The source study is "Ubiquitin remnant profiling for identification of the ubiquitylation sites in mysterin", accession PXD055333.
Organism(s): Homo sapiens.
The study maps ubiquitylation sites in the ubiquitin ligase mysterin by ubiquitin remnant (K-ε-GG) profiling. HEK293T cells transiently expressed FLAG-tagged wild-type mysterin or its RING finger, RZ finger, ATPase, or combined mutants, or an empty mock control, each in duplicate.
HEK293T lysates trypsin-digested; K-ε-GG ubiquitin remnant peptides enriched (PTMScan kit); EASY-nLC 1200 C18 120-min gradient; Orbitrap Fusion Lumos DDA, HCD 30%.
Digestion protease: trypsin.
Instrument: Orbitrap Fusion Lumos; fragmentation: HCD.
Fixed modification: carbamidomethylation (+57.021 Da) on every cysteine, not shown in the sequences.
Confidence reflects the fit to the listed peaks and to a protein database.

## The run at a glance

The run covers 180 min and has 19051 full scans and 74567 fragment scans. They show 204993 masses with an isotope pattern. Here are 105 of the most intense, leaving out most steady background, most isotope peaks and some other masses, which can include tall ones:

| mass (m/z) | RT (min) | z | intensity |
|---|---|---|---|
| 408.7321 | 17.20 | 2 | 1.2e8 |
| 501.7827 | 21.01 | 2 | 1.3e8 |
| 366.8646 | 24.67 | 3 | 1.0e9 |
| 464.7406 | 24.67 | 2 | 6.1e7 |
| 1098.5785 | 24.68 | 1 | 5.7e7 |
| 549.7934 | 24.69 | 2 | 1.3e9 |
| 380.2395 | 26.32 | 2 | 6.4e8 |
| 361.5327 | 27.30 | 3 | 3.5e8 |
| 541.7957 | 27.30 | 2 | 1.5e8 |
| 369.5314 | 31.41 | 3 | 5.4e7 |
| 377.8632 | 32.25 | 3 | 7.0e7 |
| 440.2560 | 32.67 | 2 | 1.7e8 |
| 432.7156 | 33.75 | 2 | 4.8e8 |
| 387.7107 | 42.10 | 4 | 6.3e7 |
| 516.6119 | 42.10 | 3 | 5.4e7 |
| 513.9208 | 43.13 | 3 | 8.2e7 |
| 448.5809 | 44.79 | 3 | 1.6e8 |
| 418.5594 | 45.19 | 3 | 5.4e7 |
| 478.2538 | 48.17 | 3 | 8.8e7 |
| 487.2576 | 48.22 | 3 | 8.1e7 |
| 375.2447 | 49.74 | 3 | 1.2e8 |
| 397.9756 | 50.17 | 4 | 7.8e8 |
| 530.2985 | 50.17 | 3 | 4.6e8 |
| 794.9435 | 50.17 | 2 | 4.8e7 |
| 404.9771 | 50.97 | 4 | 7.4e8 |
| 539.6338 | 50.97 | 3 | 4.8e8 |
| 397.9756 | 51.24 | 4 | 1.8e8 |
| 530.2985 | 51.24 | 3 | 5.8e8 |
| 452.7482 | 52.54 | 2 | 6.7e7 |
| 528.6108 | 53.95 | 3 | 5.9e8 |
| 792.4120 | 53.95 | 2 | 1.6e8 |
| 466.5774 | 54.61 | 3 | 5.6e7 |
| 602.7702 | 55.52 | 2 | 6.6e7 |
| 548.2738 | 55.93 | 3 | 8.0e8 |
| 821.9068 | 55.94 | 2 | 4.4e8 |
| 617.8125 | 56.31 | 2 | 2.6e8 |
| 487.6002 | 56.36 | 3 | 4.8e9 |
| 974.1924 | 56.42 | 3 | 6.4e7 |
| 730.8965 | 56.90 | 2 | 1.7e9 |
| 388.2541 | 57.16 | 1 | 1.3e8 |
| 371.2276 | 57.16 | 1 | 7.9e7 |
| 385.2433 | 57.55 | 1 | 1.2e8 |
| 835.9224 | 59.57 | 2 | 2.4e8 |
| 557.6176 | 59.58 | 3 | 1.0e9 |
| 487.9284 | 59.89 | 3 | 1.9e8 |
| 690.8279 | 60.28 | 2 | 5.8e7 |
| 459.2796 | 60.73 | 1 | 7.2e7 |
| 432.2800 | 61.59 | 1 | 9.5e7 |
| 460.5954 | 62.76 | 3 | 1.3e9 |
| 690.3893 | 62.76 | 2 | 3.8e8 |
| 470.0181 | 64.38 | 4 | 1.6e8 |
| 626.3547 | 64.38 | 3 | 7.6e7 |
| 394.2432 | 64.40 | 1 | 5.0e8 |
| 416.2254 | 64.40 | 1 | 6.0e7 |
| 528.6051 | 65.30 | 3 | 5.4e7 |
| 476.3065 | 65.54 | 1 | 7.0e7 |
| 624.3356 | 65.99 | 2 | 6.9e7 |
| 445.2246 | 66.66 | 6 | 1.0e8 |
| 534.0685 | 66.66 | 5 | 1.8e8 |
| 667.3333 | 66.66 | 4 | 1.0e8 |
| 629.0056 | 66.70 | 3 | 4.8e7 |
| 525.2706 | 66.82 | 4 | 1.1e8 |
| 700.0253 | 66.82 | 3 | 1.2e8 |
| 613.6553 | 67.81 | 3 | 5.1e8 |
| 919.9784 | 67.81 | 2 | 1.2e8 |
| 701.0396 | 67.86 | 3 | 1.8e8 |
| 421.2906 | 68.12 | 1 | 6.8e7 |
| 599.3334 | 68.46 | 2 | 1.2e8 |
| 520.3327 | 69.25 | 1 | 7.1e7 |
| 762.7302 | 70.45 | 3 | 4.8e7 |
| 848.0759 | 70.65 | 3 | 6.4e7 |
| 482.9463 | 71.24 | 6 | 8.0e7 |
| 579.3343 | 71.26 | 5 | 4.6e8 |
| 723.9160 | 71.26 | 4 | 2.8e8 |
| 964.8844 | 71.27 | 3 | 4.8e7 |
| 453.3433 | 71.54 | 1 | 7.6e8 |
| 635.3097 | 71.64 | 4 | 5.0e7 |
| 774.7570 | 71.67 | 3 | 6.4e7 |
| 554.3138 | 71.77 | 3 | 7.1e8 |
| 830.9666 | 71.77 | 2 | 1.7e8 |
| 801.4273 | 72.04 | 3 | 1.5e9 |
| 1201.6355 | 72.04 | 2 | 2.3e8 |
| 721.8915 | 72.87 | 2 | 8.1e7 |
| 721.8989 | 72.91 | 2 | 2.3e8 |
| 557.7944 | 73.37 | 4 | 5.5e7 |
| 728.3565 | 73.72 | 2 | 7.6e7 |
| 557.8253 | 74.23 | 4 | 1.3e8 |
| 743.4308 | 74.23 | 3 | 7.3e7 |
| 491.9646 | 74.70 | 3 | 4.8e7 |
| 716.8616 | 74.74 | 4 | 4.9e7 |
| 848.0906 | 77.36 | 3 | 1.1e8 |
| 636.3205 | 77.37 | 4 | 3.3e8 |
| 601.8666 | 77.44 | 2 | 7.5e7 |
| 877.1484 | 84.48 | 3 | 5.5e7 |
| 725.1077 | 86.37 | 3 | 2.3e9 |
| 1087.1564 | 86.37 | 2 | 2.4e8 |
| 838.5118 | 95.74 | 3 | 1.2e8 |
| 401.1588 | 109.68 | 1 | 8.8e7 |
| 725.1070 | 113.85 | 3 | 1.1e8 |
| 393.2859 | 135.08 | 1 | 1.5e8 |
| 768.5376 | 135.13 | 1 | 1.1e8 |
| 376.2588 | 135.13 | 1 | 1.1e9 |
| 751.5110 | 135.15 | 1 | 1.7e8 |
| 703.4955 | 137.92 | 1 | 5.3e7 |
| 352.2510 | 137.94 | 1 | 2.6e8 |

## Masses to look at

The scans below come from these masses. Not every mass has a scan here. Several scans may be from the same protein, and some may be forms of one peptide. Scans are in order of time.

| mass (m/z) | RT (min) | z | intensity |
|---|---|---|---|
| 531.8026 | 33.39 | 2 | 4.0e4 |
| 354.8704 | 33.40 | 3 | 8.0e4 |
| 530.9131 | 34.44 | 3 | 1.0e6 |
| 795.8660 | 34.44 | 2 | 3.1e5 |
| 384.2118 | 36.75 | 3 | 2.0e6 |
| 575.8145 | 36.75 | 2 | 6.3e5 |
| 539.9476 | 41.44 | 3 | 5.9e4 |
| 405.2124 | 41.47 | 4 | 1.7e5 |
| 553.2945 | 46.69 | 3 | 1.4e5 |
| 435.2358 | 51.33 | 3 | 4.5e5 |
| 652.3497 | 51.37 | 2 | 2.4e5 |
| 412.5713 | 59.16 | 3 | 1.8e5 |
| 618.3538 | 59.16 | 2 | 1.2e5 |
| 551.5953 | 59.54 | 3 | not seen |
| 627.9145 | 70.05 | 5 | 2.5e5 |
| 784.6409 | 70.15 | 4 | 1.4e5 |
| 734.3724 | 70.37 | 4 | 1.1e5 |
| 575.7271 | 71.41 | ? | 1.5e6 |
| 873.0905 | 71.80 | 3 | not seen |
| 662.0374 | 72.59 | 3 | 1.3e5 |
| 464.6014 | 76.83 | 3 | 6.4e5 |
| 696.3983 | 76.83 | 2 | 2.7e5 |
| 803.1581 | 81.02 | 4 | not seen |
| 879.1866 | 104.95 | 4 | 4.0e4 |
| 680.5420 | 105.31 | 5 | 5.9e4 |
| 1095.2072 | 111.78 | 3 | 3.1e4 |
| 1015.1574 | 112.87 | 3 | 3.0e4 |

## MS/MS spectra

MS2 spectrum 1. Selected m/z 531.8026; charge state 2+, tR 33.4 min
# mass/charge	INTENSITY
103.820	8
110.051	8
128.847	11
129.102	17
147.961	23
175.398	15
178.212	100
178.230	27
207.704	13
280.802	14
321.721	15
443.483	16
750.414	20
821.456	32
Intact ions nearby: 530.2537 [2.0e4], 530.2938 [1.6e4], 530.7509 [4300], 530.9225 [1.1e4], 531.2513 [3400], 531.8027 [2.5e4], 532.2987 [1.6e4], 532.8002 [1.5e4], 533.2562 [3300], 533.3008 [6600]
Peaks accounted for:
y5: 750.414
y6 +A: 821.456
y1-H2O: 129.102
Peptide: LQALK(+114.04)TM(+15.99)K - 0.90

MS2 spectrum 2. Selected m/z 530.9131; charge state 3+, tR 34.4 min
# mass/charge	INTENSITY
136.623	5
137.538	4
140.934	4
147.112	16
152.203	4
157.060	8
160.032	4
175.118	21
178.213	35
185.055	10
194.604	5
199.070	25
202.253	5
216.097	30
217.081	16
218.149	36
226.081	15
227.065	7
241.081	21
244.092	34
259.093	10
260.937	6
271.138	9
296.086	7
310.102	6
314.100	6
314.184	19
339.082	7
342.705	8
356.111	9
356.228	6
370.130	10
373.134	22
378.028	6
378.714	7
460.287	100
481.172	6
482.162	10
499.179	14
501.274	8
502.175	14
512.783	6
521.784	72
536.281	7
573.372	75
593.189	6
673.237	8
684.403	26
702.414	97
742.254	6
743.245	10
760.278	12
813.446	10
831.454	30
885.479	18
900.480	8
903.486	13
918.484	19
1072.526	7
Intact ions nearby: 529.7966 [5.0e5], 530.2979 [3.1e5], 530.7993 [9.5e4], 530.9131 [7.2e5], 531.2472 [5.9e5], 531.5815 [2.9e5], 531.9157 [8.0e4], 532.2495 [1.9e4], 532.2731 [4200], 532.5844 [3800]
Peaks accounted for:
y1 +K: 147.112
y2 +A: 218.149
y3 +K(+114.04): 460.287
y4 +I: 573.372
y5 +E: 702.414
y6 +E: 831.454
y7 +S: 918.484
b2 +NE: 244.092
b3 +E: 373.134
b4 +E: 502.175
b6 +GN: 673.237
b7 +S: 760.278
y5-H2O: 684.403
y5-H2O(2+): 342.705
y6-H2O: 813.446
y7-H2O: 900.480
y9-NH3: 1072.526
y9-H2O(2+): 536.281
b2-H2O: 226.081
b2-NH3: 227.065
b3-NH3: 356.111
b7-H2O: 742.254
b7-NH3: 743.245
a2: 216.097
int(SE-H2O): 199.070
int(SE): 217.081
int(EE-H2O): 241.081
int(EE): 259.093
int(IK(+114.04)): 356.228
Peptide: NEEEGNSEEIK(+114.04)AK - 0.99

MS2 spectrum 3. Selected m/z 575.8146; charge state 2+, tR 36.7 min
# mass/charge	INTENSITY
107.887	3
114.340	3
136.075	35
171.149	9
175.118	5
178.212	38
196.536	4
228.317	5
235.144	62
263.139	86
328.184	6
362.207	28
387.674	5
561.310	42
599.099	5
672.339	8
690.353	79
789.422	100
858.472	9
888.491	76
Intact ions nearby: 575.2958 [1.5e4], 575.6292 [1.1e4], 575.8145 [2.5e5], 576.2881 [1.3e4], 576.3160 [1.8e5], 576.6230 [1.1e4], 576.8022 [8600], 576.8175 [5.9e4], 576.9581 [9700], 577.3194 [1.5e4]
Peaks accounted for:
y1 +R: 175.118
y4 +GSK(+114.04): 561.310
y5 +E: 690.353
y6 +V: 789.422
y7 +V: 888.491
b2 +VY: 263.139
b3 +V: 362.207
y5-H2O: 672.339
a2: 235.144
int(VVE): 328.184
imm(Y): 136.075
Peptide: VYVVEGSK(+114.04)R - 0.99

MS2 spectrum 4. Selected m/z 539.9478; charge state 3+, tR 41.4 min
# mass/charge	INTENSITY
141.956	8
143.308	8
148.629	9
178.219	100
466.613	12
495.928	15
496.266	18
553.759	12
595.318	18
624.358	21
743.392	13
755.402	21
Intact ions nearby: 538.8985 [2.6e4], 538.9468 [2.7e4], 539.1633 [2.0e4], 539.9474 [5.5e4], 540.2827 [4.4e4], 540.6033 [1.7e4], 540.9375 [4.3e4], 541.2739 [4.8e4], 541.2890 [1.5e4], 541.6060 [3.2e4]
Peaks accounted for:
y6: 624.358
y7 +M: 755.402
y11(2+): 595.318
Peptide: EGK(+114.04)SPLHMAAIHGR - 0.60

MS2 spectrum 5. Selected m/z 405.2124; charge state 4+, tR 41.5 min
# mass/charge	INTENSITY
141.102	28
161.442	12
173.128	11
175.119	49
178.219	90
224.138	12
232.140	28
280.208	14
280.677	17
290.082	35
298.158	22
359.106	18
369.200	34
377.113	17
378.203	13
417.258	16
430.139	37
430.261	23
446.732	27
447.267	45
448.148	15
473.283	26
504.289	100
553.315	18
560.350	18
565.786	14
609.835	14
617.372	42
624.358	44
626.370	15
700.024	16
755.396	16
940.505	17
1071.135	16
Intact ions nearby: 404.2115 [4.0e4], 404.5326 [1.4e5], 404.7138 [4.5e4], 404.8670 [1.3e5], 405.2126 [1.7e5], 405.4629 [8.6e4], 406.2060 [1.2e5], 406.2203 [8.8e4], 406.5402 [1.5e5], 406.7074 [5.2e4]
Peaks accounted for:
y1 +R: 175.119
y2 +G: 232.140
y3 +H: 369.200
y5 +AI: 553.315
y6 +A: 624.358
y7 +M: 755.396
y7(2+): 378.203
y8(2+) +H: 446.732
y8(3+): 298.158
Peptide: EGK(+114.04)SPLHMAAIHGR - 0.99

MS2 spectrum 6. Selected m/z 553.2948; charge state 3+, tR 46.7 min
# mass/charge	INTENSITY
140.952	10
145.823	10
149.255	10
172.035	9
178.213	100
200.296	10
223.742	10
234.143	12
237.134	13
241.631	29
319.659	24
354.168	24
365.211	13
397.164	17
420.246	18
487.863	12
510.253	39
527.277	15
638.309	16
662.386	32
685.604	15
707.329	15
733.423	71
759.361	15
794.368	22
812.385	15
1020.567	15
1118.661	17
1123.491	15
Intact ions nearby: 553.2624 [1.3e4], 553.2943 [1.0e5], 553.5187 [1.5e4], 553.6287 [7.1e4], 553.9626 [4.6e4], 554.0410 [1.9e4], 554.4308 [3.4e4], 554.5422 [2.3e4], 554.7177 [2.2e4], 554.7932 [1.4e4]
Peaks accounted for:
y2 +SK: 234.143
y4 +VS: 420.246
y5 +K(+114.04): 662.386
y6 +A: 733.423
y9 +SSL: 1020.567
b2 +HV: 237.134
b3 +C: 397.164
b4 +I: 510.253
b5 +Q: 638.309
b5(2+): 319.659
b7 +SS: 812.385
b6-H2O: 707.329
b6-H2O(2+): 354.168
b7-H2O: 794.368
Peptide: HVCIQSSLAK(+114.04)VSSK - 0.99

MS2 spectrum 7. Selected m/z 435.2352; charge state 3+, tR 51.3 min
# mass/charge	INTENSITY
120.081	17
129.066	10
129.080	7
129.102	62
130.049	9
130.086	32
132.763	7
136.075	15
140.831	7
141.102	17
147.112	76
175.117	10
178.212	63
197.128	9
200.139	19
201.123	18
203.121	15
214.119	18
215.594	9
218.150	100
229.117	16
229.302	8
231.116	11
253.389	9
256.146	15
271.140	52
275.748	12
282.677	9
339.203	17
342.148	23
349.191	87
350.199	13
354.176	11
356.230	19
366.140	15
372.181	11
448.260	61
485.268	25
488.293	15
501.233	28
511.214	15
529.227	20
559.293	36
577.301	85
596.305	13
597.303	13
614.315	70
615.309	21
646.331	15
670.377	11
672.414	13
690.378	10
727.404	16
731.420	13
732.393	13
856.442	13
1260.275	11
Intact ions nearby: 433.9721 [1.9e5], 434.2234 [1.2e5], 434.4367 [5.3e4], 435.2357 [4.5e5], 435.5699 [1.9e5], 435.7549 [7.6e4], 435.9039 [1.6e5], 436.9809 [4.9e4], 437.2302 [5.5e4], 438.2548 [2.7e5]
Peaks accounted for:
y1 +K: 147.112
y2 +A: 218.150
y3 +M: 349.191
y4 +V: 448.260
y5 +E: 577.301
y6 +I: 690.378
b2 +LK(+114.04): 356.230
b3 +E: 485.268
b4 +E: 614.315
b5 +I: 727.404
b6 +E: 856.442
y1-H2O: 129.102
y1-NH3: 130.086
y2-H2O: 200.139
y2-NH3: 201.123
y5-H2O: 559.293
b2-NH3: 339.203
b4-H2O: 596.305
int(VM-CO): 203.121
int(EV): 229.117
int(VM): 231.116
int(K(+114.04)EE): 501.233
Peptide: LK(+114.04)EEIEVMAK - 0.99

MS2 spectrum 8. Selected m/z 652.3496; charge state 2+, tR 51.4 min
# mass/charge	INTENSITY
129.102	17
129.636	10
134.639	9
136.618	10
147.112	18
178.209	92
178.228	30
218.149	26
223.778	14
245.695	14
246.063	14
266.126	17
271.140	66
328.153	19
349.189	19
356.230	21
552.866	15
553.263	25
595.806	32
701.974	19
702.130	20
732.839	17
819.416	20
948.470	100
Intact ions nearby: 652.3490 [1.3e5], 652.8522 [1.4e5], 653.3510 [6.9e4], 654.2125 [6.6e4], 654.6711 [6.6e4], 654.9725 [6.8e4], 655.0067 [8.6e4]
The same neutral mass as scan 7, at another charge and at about the same time. Recurring here: that scan's b2, y1, y2 and y3.
Peaks accounted for:
y1 +K: 147.112
y2 +A: 218.149
y3 +M: 349.189
y7: 819.416
y8 +E: 948.470
y9(2+) +K(+114.04): 595.806
b2 +LK(+114.04): 356.230
y1-H2O: 129.102
Peptide: LK(+114.04)EEIEVMAK - 0.99

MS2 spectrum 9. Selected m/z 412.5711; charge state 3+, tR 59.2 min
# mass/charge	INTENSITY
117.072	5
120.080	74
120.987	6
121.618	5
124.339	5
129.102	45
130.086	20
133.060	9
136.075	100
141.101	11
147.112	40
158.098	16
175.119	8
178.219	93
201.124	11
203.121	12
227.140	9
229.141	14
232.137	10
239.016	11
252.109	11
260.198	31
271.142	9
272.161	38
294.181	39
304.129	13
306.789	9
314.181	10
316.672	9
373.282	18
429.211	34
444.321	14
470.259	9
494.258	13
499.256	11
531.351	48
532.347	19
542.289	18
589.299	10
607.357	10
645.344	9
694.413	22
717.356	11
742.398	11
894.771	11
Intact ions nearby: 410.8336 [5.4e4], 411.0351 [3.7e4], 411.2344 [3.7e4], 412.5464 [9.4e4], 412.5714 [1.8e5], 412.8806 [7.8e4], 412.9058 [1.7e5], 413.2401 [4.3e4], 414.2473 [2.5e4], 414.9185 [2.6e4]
Peaks accounted for:
y1 +K: 147.112
y2 +I: 260.198
y3 +L: 373.282
y4 +A: 444.321
y5 +S: 531.351
y6 +Y: 694.413
b2 +AK(+114.04): 314.181
b3 +D: 429.211
b4 +L: 542.289
y1-H2O: 129.102
y1-NH3: 130.086
int(SAL): 272.161
imm(Y): 136.075
Peptide: AK(+114.04)DLYSALIK - 0.99

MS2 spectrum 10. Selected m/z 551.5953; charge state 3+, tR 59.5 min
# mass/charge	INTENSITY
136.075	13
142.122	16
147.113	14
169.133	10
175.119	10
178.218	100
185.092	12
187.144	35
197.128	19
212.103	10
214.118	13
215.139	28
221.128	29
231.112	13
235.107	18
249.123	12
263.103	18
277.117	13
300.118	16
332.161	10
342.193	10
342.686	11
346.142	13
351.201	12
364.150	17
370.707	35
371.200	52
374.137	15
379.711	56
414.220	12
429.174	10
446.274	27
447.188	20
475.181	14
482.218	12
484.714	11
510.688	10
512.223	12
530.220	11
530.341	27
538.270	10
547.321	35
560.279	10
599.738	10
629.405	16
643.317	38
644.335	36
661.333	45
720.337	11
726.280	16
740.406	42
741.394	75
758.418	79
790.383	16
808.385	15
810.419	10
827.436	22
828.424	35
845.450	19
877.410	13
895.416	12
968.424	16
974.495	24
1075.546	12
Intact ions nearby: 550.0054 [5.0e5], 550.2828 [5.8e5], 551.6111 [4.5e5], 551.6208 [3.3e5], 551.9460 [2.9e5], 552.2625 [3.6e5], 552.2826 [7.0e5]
Peaks accounted for:
y1 +R: 175.119
y3 +FC: 482.218
y5 +DE: 726.280
y6 +K(+114.04): 968.424
y6(2+): 484.714
y11(2+): 720.337
b2 +VN: 214.118
Peptide: VNISDGVK(+114.04)DEFCR - 0.90

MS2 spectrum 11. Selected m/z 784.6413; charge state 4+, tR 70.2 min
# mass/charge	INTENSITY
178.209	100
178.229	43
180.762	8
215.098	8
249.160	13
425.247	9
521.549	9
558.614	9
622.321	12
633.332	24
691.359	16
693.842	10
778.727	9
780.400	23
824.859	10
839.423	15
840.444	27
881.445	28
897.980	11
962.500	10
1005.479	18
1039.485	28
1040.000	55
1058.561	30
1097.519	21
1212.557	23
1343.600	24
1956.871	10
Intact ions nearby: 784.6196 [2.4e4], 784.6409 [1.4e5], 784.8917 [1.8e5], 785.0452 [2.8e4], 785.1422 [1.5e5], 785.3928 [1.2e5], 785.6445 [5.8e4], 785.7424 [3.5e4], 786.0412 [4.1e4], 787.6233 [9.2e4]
Peaks accounted for: no assignments
Peptide: unidentified

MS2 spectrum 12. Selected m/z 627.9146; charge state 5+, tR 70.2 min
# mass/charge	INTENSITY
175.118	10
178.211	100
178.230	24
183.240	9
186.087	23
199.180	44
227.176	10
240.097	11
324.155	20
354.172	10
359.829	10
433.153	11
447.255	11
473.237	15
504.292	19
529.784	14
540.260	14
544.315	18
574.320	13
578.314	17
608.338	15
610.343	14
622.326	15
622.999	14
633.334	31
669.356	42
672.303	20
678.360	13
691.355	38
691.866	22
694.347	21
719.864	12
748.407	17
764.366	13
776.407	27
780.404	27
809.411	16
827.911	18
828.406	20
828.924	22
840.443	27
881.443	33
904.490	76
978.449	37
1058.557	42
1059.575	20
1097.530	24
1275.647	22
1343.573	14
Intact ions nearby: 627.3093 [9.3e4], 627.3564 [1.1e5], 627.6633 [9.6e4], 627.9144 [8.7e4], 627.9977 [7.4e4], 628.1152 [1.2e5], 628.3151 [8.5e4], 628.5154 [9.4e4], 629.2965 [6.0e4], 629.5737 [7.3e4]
Peaks accounted for:
y1 +R: 175.118
y3 +K(+114.04)S: 504.292
y4 +E: 633.334
y5 +F: 780.404
y6 +T: 881.443
y8 +SE: 1097.530
y10 +MD: 1343.573
y10(2+): 672.303
b8: 1058.557
b8(2+): 529.784
b9(2+) +P: 578.314
b11(2+) +PE: 691.355
b13(2+) +LG: 776.407
b14(2+) +Q: 840.443
y8-H2O(2+): 540.260
int(PPE): 324.155
int(DSET): 433.153
Peptide: IYK(+114.04)TTTHVPPELGQIMDSETFEK(+114.04)SR - 0.30

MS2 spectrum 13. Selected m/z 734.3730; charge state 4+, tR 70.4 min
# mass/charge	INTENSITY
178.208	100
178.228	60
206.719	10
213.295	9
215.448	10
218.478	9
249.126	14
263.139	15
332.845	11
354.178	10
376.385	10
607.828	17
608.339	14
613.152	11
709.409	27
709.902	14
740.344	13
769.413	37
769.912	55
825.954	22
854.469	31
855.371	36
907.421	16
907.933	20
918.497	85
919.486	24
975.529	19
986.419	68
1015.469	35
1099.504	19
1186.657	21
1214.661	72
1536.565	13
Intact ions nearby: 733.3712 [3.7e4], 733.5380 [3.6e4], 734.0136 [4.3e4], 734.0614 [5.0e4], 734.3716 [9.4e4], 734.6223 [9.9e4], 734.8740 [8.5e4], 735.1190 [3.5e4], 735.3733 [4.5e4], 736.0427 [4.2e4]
Peaks accounted for:
y6: 740.344
y7 +D: 855.371
y8 +M: 986.419
y9 +I: 1099.504
b9: 1214.661
b9(2+): 607.828
b12(2+) +PPE: 769.413
b13(2+) +L: 825.954
b14(2+) +G: 854.469
b15(2+) +Q: 918.497
int(TF): 249.126
b12(2+) M+1: 769.912
Peptide: RIYK(+114.04)TTTHVPPELGQIMDSETFEK - 0.90

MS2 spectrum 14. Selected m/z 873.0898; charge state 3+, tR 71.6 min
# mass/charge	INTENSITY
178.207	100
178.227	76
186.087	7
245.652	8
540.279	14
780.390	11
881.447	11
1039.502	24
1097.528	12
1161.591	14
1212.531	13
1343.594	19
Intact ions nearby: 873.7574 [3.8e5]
Peaks accounted for:
y5: 780.390
y6 +T: 881.447
y8 +SE: 1097.528
y9 +D: 1212.531
y10 +M: 1343.594
y17(2+): 1039.502
b5: 540.279
b11: 1161.591
Peptide: TTTHVPPELGQIMDSETFEK(+114.04)SR - 0.90

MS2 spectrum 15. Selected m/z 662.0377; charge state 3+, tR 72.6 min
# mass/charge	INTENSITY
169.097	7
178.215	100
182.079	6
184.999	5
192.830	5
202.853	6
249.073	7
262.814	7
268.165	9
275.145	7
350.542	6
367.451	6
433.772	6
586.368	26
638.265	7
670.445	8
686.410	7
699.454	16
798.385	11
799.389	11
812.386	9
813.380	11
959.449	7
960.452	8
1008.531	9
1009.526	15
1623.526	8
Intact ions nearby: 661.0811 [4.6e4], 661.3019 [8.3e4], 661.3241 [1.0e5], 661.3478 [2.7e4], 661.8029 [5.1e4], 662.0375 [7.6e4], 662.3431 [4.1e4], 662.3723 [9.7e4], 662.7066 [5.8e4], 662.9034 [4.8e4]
Peaks accounted for:
y6: 586.368
y7 +I: 699.454
b2 +PA: 169.097
b3 +V: 268.165
Peptide: PAVLGFEGSANK(+114.04)IGVGVVR - 0.60

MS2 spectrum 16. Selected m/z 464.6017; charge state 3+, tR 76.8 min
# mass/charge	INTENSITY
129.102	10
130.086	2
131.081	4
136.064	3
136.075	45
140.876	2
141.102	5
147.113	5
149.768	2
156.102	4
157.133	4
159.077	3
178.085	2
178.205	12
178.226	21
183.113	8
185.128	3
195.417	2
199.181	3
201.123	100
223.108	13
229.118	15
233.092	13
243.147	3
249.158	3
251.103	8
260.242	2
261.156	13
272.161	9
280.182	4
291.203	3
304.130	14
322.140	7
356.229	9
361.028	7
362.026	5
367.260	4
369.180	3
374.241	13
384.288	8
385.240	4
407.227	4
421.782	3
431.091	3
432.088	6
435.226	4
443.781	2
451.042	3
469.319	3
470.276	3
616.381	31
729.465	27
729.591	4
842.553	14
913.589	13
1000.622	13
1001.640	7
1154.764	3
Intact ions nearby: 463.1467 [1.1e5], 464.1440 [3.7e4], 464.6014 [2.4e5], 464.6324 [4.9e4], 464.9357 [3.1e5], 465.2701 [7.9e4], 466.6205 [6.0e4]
Peaks accounted for:
y1 +K: 147.113
y2 +N: 261.156
y2(2+): 131.081
y3 +L: 374.241
y4 +K(+114.04): 616.381
y5 +I: 729.465
y6 +L: 842.553
y6(2+): 421.782
y7 +A: 913.589
y8 +S: 1000.622
b2 +DL: 229.118
y1-H2O: 129.102
y1-NH3: 130.086
y2-H2O: 243.147
y3-H2O: 356.229
a2: 201.123
int(AL-CO): 157.133
int(SA): 159.077
int(AL): 185.128
int(YS-CO): 223.108
int(YS-H2O): 233.092
int(YS): 251.103
int(SAL): 272.161
int(YSA-H2O): 304.130
int(YSA): 322.140
int(LYSA): 435.226
int(LIK(+114.04)): 469.319
int(K(+114.04)LN): 470.276
imm(Y): 136.075
Peptide: DLYSALIK(+114.04)LNK - 0.99

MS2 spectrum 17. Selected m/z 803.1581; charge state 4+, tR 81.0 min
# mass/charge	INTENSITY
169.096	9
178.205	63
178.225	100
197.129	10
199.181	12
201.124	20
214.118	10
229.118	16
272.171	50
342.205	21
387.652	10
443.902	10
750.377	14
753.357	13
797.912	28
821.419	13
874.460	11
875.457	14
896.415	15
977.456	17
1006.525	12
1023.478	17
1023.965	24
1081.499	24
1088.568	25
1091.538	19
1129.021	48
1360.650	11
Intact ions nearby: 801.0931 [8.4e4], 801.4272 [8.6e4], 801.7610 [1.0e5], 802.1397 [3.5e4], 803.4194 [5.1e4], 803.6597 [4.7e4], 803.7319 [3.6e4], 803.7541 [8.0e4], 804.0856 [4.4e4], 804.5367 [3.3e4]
Peaks accounted for:
y9: 1081.499
y17(2+): 1023.478
y19(2+) +PN: 1129.021
b23(2+): 1360.650
Peptide: TAVNVLLK(+114.04)PNPLDQTCIHPESYDIAMR - 0.60

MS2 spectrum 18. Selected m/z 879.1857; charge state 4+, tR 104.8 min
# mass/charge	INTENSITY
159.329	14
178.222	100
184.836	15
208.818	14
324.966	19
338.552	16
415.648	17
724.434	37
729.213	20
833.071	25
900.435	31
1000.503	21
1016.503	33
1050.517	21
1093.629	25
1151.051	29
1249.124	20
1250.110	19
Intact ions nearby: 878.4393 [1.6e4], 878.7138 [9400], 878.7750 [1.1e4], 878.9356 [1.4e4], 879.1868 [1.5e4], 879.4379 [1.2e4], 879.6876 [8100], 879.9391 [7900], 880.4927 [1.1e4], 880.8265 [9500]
Peaks accounted for:
y6: 724.434
y14(2+): 900.435
y18(2+): 1151.051
y20(2+) +PV: 1249.124
y20(3+): 833.071
b8: 1016.503
Peptide: LNK(+114.04)DNLGFPVSDWLFSMWHYSHPPLLER as its M+1 isotope - 0.60

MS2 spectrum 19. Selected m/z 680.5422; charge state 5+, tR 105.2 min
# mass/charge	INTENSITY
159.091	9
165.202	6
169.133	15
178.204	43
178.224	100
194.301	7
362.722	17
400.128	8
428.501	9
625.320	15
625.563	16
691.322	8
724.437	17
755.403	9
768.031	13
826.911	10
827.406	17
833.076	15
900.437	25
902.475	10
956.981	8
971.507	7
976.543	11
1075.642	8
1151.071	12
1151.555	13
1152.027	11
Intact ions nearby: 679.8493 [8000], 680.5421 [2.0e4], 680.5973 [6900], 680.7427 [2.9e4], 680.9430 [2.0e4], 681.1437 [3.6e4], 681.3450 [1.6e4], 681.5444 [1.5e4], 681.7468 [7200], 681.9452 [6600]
Peaks accounted for:
y6: 724.437
y6(2+): 362.722
y13(2+): 826.911
y14(2+) +F: 900.437
y15(2+) +L: 956.981
y20(3+): 833.076
b7: 755.403
b8 +F: 902.475
imm(W): 159.091
y13(2+) M+1: 827.406
Peptide: LNKDNLGFPVSDWLFSMWHYSHPPLLER - 0.90

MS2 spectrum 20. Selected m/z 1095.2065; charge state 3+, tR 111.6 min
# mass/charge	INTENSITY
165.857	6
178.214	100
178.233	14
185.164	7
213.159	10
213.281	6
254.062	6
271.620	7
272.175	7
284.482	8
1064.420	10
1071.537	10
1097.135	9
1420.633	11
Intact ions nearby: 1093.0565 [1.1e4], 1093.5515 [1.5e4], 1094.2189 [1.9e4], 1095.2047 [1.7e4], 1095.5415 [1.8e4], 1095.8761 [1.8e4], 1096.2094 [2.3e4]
Peaks accounted for:
y2 +PR: 272.175
y9: 1064.420
b2 +IV: 213.159
a2: 185.164
Peptide: IVLFDTLLEEYSVLNK(+114.04)DIQEDSGM(+15.99)EPR - 0.60

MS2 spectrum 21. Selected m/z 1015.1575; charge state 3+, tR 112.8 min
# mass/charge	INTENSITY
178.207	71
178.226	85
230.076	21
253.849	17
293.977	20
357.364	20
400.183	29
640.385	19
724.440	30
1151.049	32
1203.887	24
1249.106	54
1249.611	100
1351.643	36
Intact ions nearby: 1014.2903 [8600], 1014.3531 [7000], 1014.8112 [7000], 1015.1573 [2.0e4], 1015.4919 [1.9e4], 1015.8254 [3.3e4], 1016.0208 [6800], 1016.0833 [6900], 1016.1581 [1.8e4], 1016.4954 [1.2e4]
Peaks accounted for:
y6: 724.440
y18(2+): 1151.049
y20(2+) +PV: 1249.106
b2 +DN: 230.076
b4 +LG: 400.183
y20(2+) M+1: 1249.611
Peptide: DNLGFPVSDWLFSMWHYSHPPLLER - 0.60

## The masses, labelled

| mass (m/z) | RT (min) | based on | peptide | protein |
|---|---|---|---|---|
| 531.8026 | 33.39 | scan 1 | LQALK(+114.04)TM(+15.99)K | ZMPSTE24 |
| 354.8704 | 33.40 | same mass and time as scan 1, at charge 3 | LQALK(+114.04)TM(+15.99)K | ZMPSTE24 |
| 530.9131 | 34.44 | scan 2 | NEEEGNSEEIK(+114.04)AK | ZMPSTE24 |
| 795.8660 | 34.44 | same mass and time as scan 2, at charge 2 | NEEEGNSEEIK(+114.04)AK | ZMPSTE24 |
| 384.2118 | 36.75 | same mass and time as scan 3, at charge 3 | VYVVEGSK(+114.04)R | ZMPSTE24 |
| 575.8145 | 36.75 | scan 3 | VYVVEGSK(+114.04)R | ZMPSTE24 |
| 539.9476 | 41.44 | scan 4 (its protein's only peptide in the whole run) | EGK(+114.04)SPLHMAAIHGR (uncertain) | ANKRD52, if the peptide is right (rests on one peptide) |
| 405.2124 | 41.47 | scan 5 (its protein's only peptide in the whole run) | EGK(+114.04)SPLHMAAIHGR | ANKRD52 (rests on one peptide) |
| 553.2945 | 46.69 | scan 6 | HVCIQSSLAK(+114.04)VSSK | SRBD1 |
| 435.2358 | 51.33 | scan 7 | LK(+114.04)EEIEVMAK | ZMPSTE24 |
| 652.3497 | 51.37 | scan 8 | LK(+114.04)EEIEVMAK | ZMPSTE24 |
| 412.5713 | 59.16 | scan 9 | AK(+114.04)DLYSALIK | ZMPSTE24 |
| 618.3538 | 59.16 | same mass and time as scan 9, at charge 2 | AK(+114.04)DLYSALIK | ZMPSTE24 |
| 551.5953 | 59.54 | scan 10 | VNISDGVK(+114.04)DEFCR | SRBD1 |
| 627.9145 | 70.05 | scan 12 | IYK(+114.04)TTTHVPPELGQIMDSETFEK(+114.04)SR (only a guess) | ZMPSTE24, if the peptide is right |
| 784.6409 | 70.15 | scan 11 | unknown | - |
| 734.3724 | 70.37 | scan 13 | RIYK(+114.04)TTTHVPPELGQIMDSETFEK | ZMPSTE24 |
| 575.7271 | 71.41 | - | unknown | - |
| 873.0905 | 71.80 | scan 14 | TTTHVPPELGQIMDSETFEK(+114.04)SR | ZMPSTE24 |
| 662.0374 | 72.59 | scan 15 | PAVLGFEGSANK(+114.04)IGVGVVR (uncertain) | OSGEP, if the peptide is right |
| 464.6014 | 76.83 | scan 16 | DLYSALIK(+114.04)LNK | ZMPSTE24 |
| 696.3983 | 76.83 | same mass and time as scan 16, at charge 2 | DLYSALIK(+114.04)LNK | ZMPSTE24 |
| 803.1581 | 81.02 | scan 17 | TAVNVLLK(+114.04)PNPLDQTCIHPESYDIAMR (uncertain) | SRBD1, if the peptide is right |
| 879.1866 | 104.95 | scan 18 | LNK(+114.04)DNLGFPVSDWLFSMWHYSHPPLLER as its M+1 isotope (uncertain) | ZMPSTE24, if the peptide is right |
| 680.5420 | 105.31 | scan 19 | LNKDNLGFPVSDWLFSMWHYSHPPLLER | ZMPSTE24 |
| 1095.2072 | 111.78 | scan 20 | IVLFDTLLEEYSVLNK(+114.04)DIQEDSGM(+15.99)EPR (uncertain) | ZMPSTE24, if the peptide is right |
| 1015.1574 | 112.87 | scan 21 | DNLGFPVSDWLFSMWHYSHPPLLER (uncertain) | ZMPSTE24, if the peptide is right |

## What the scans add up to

- Scans 1, 2, 3, 7, 8, 9, 13, 14, 16 and 19: 9 peptides of CAAX prenyl protease 1 homolog (ZMPSTE24, O75844). These scans cover residues 43-68, 234-243, 252-260, 304-316 and 428-473 of its 475 residues. Scans 12, 18, 20 and 21 may belong here too.
- Scans 6 and 10: 2 peptides of S1 RNA-binding domain-containing protein 1 (SRBD1, Q8N5C6). These scans cover residues 395-408 and 452-464 of its 995 residues. Scan 17 may belong here too.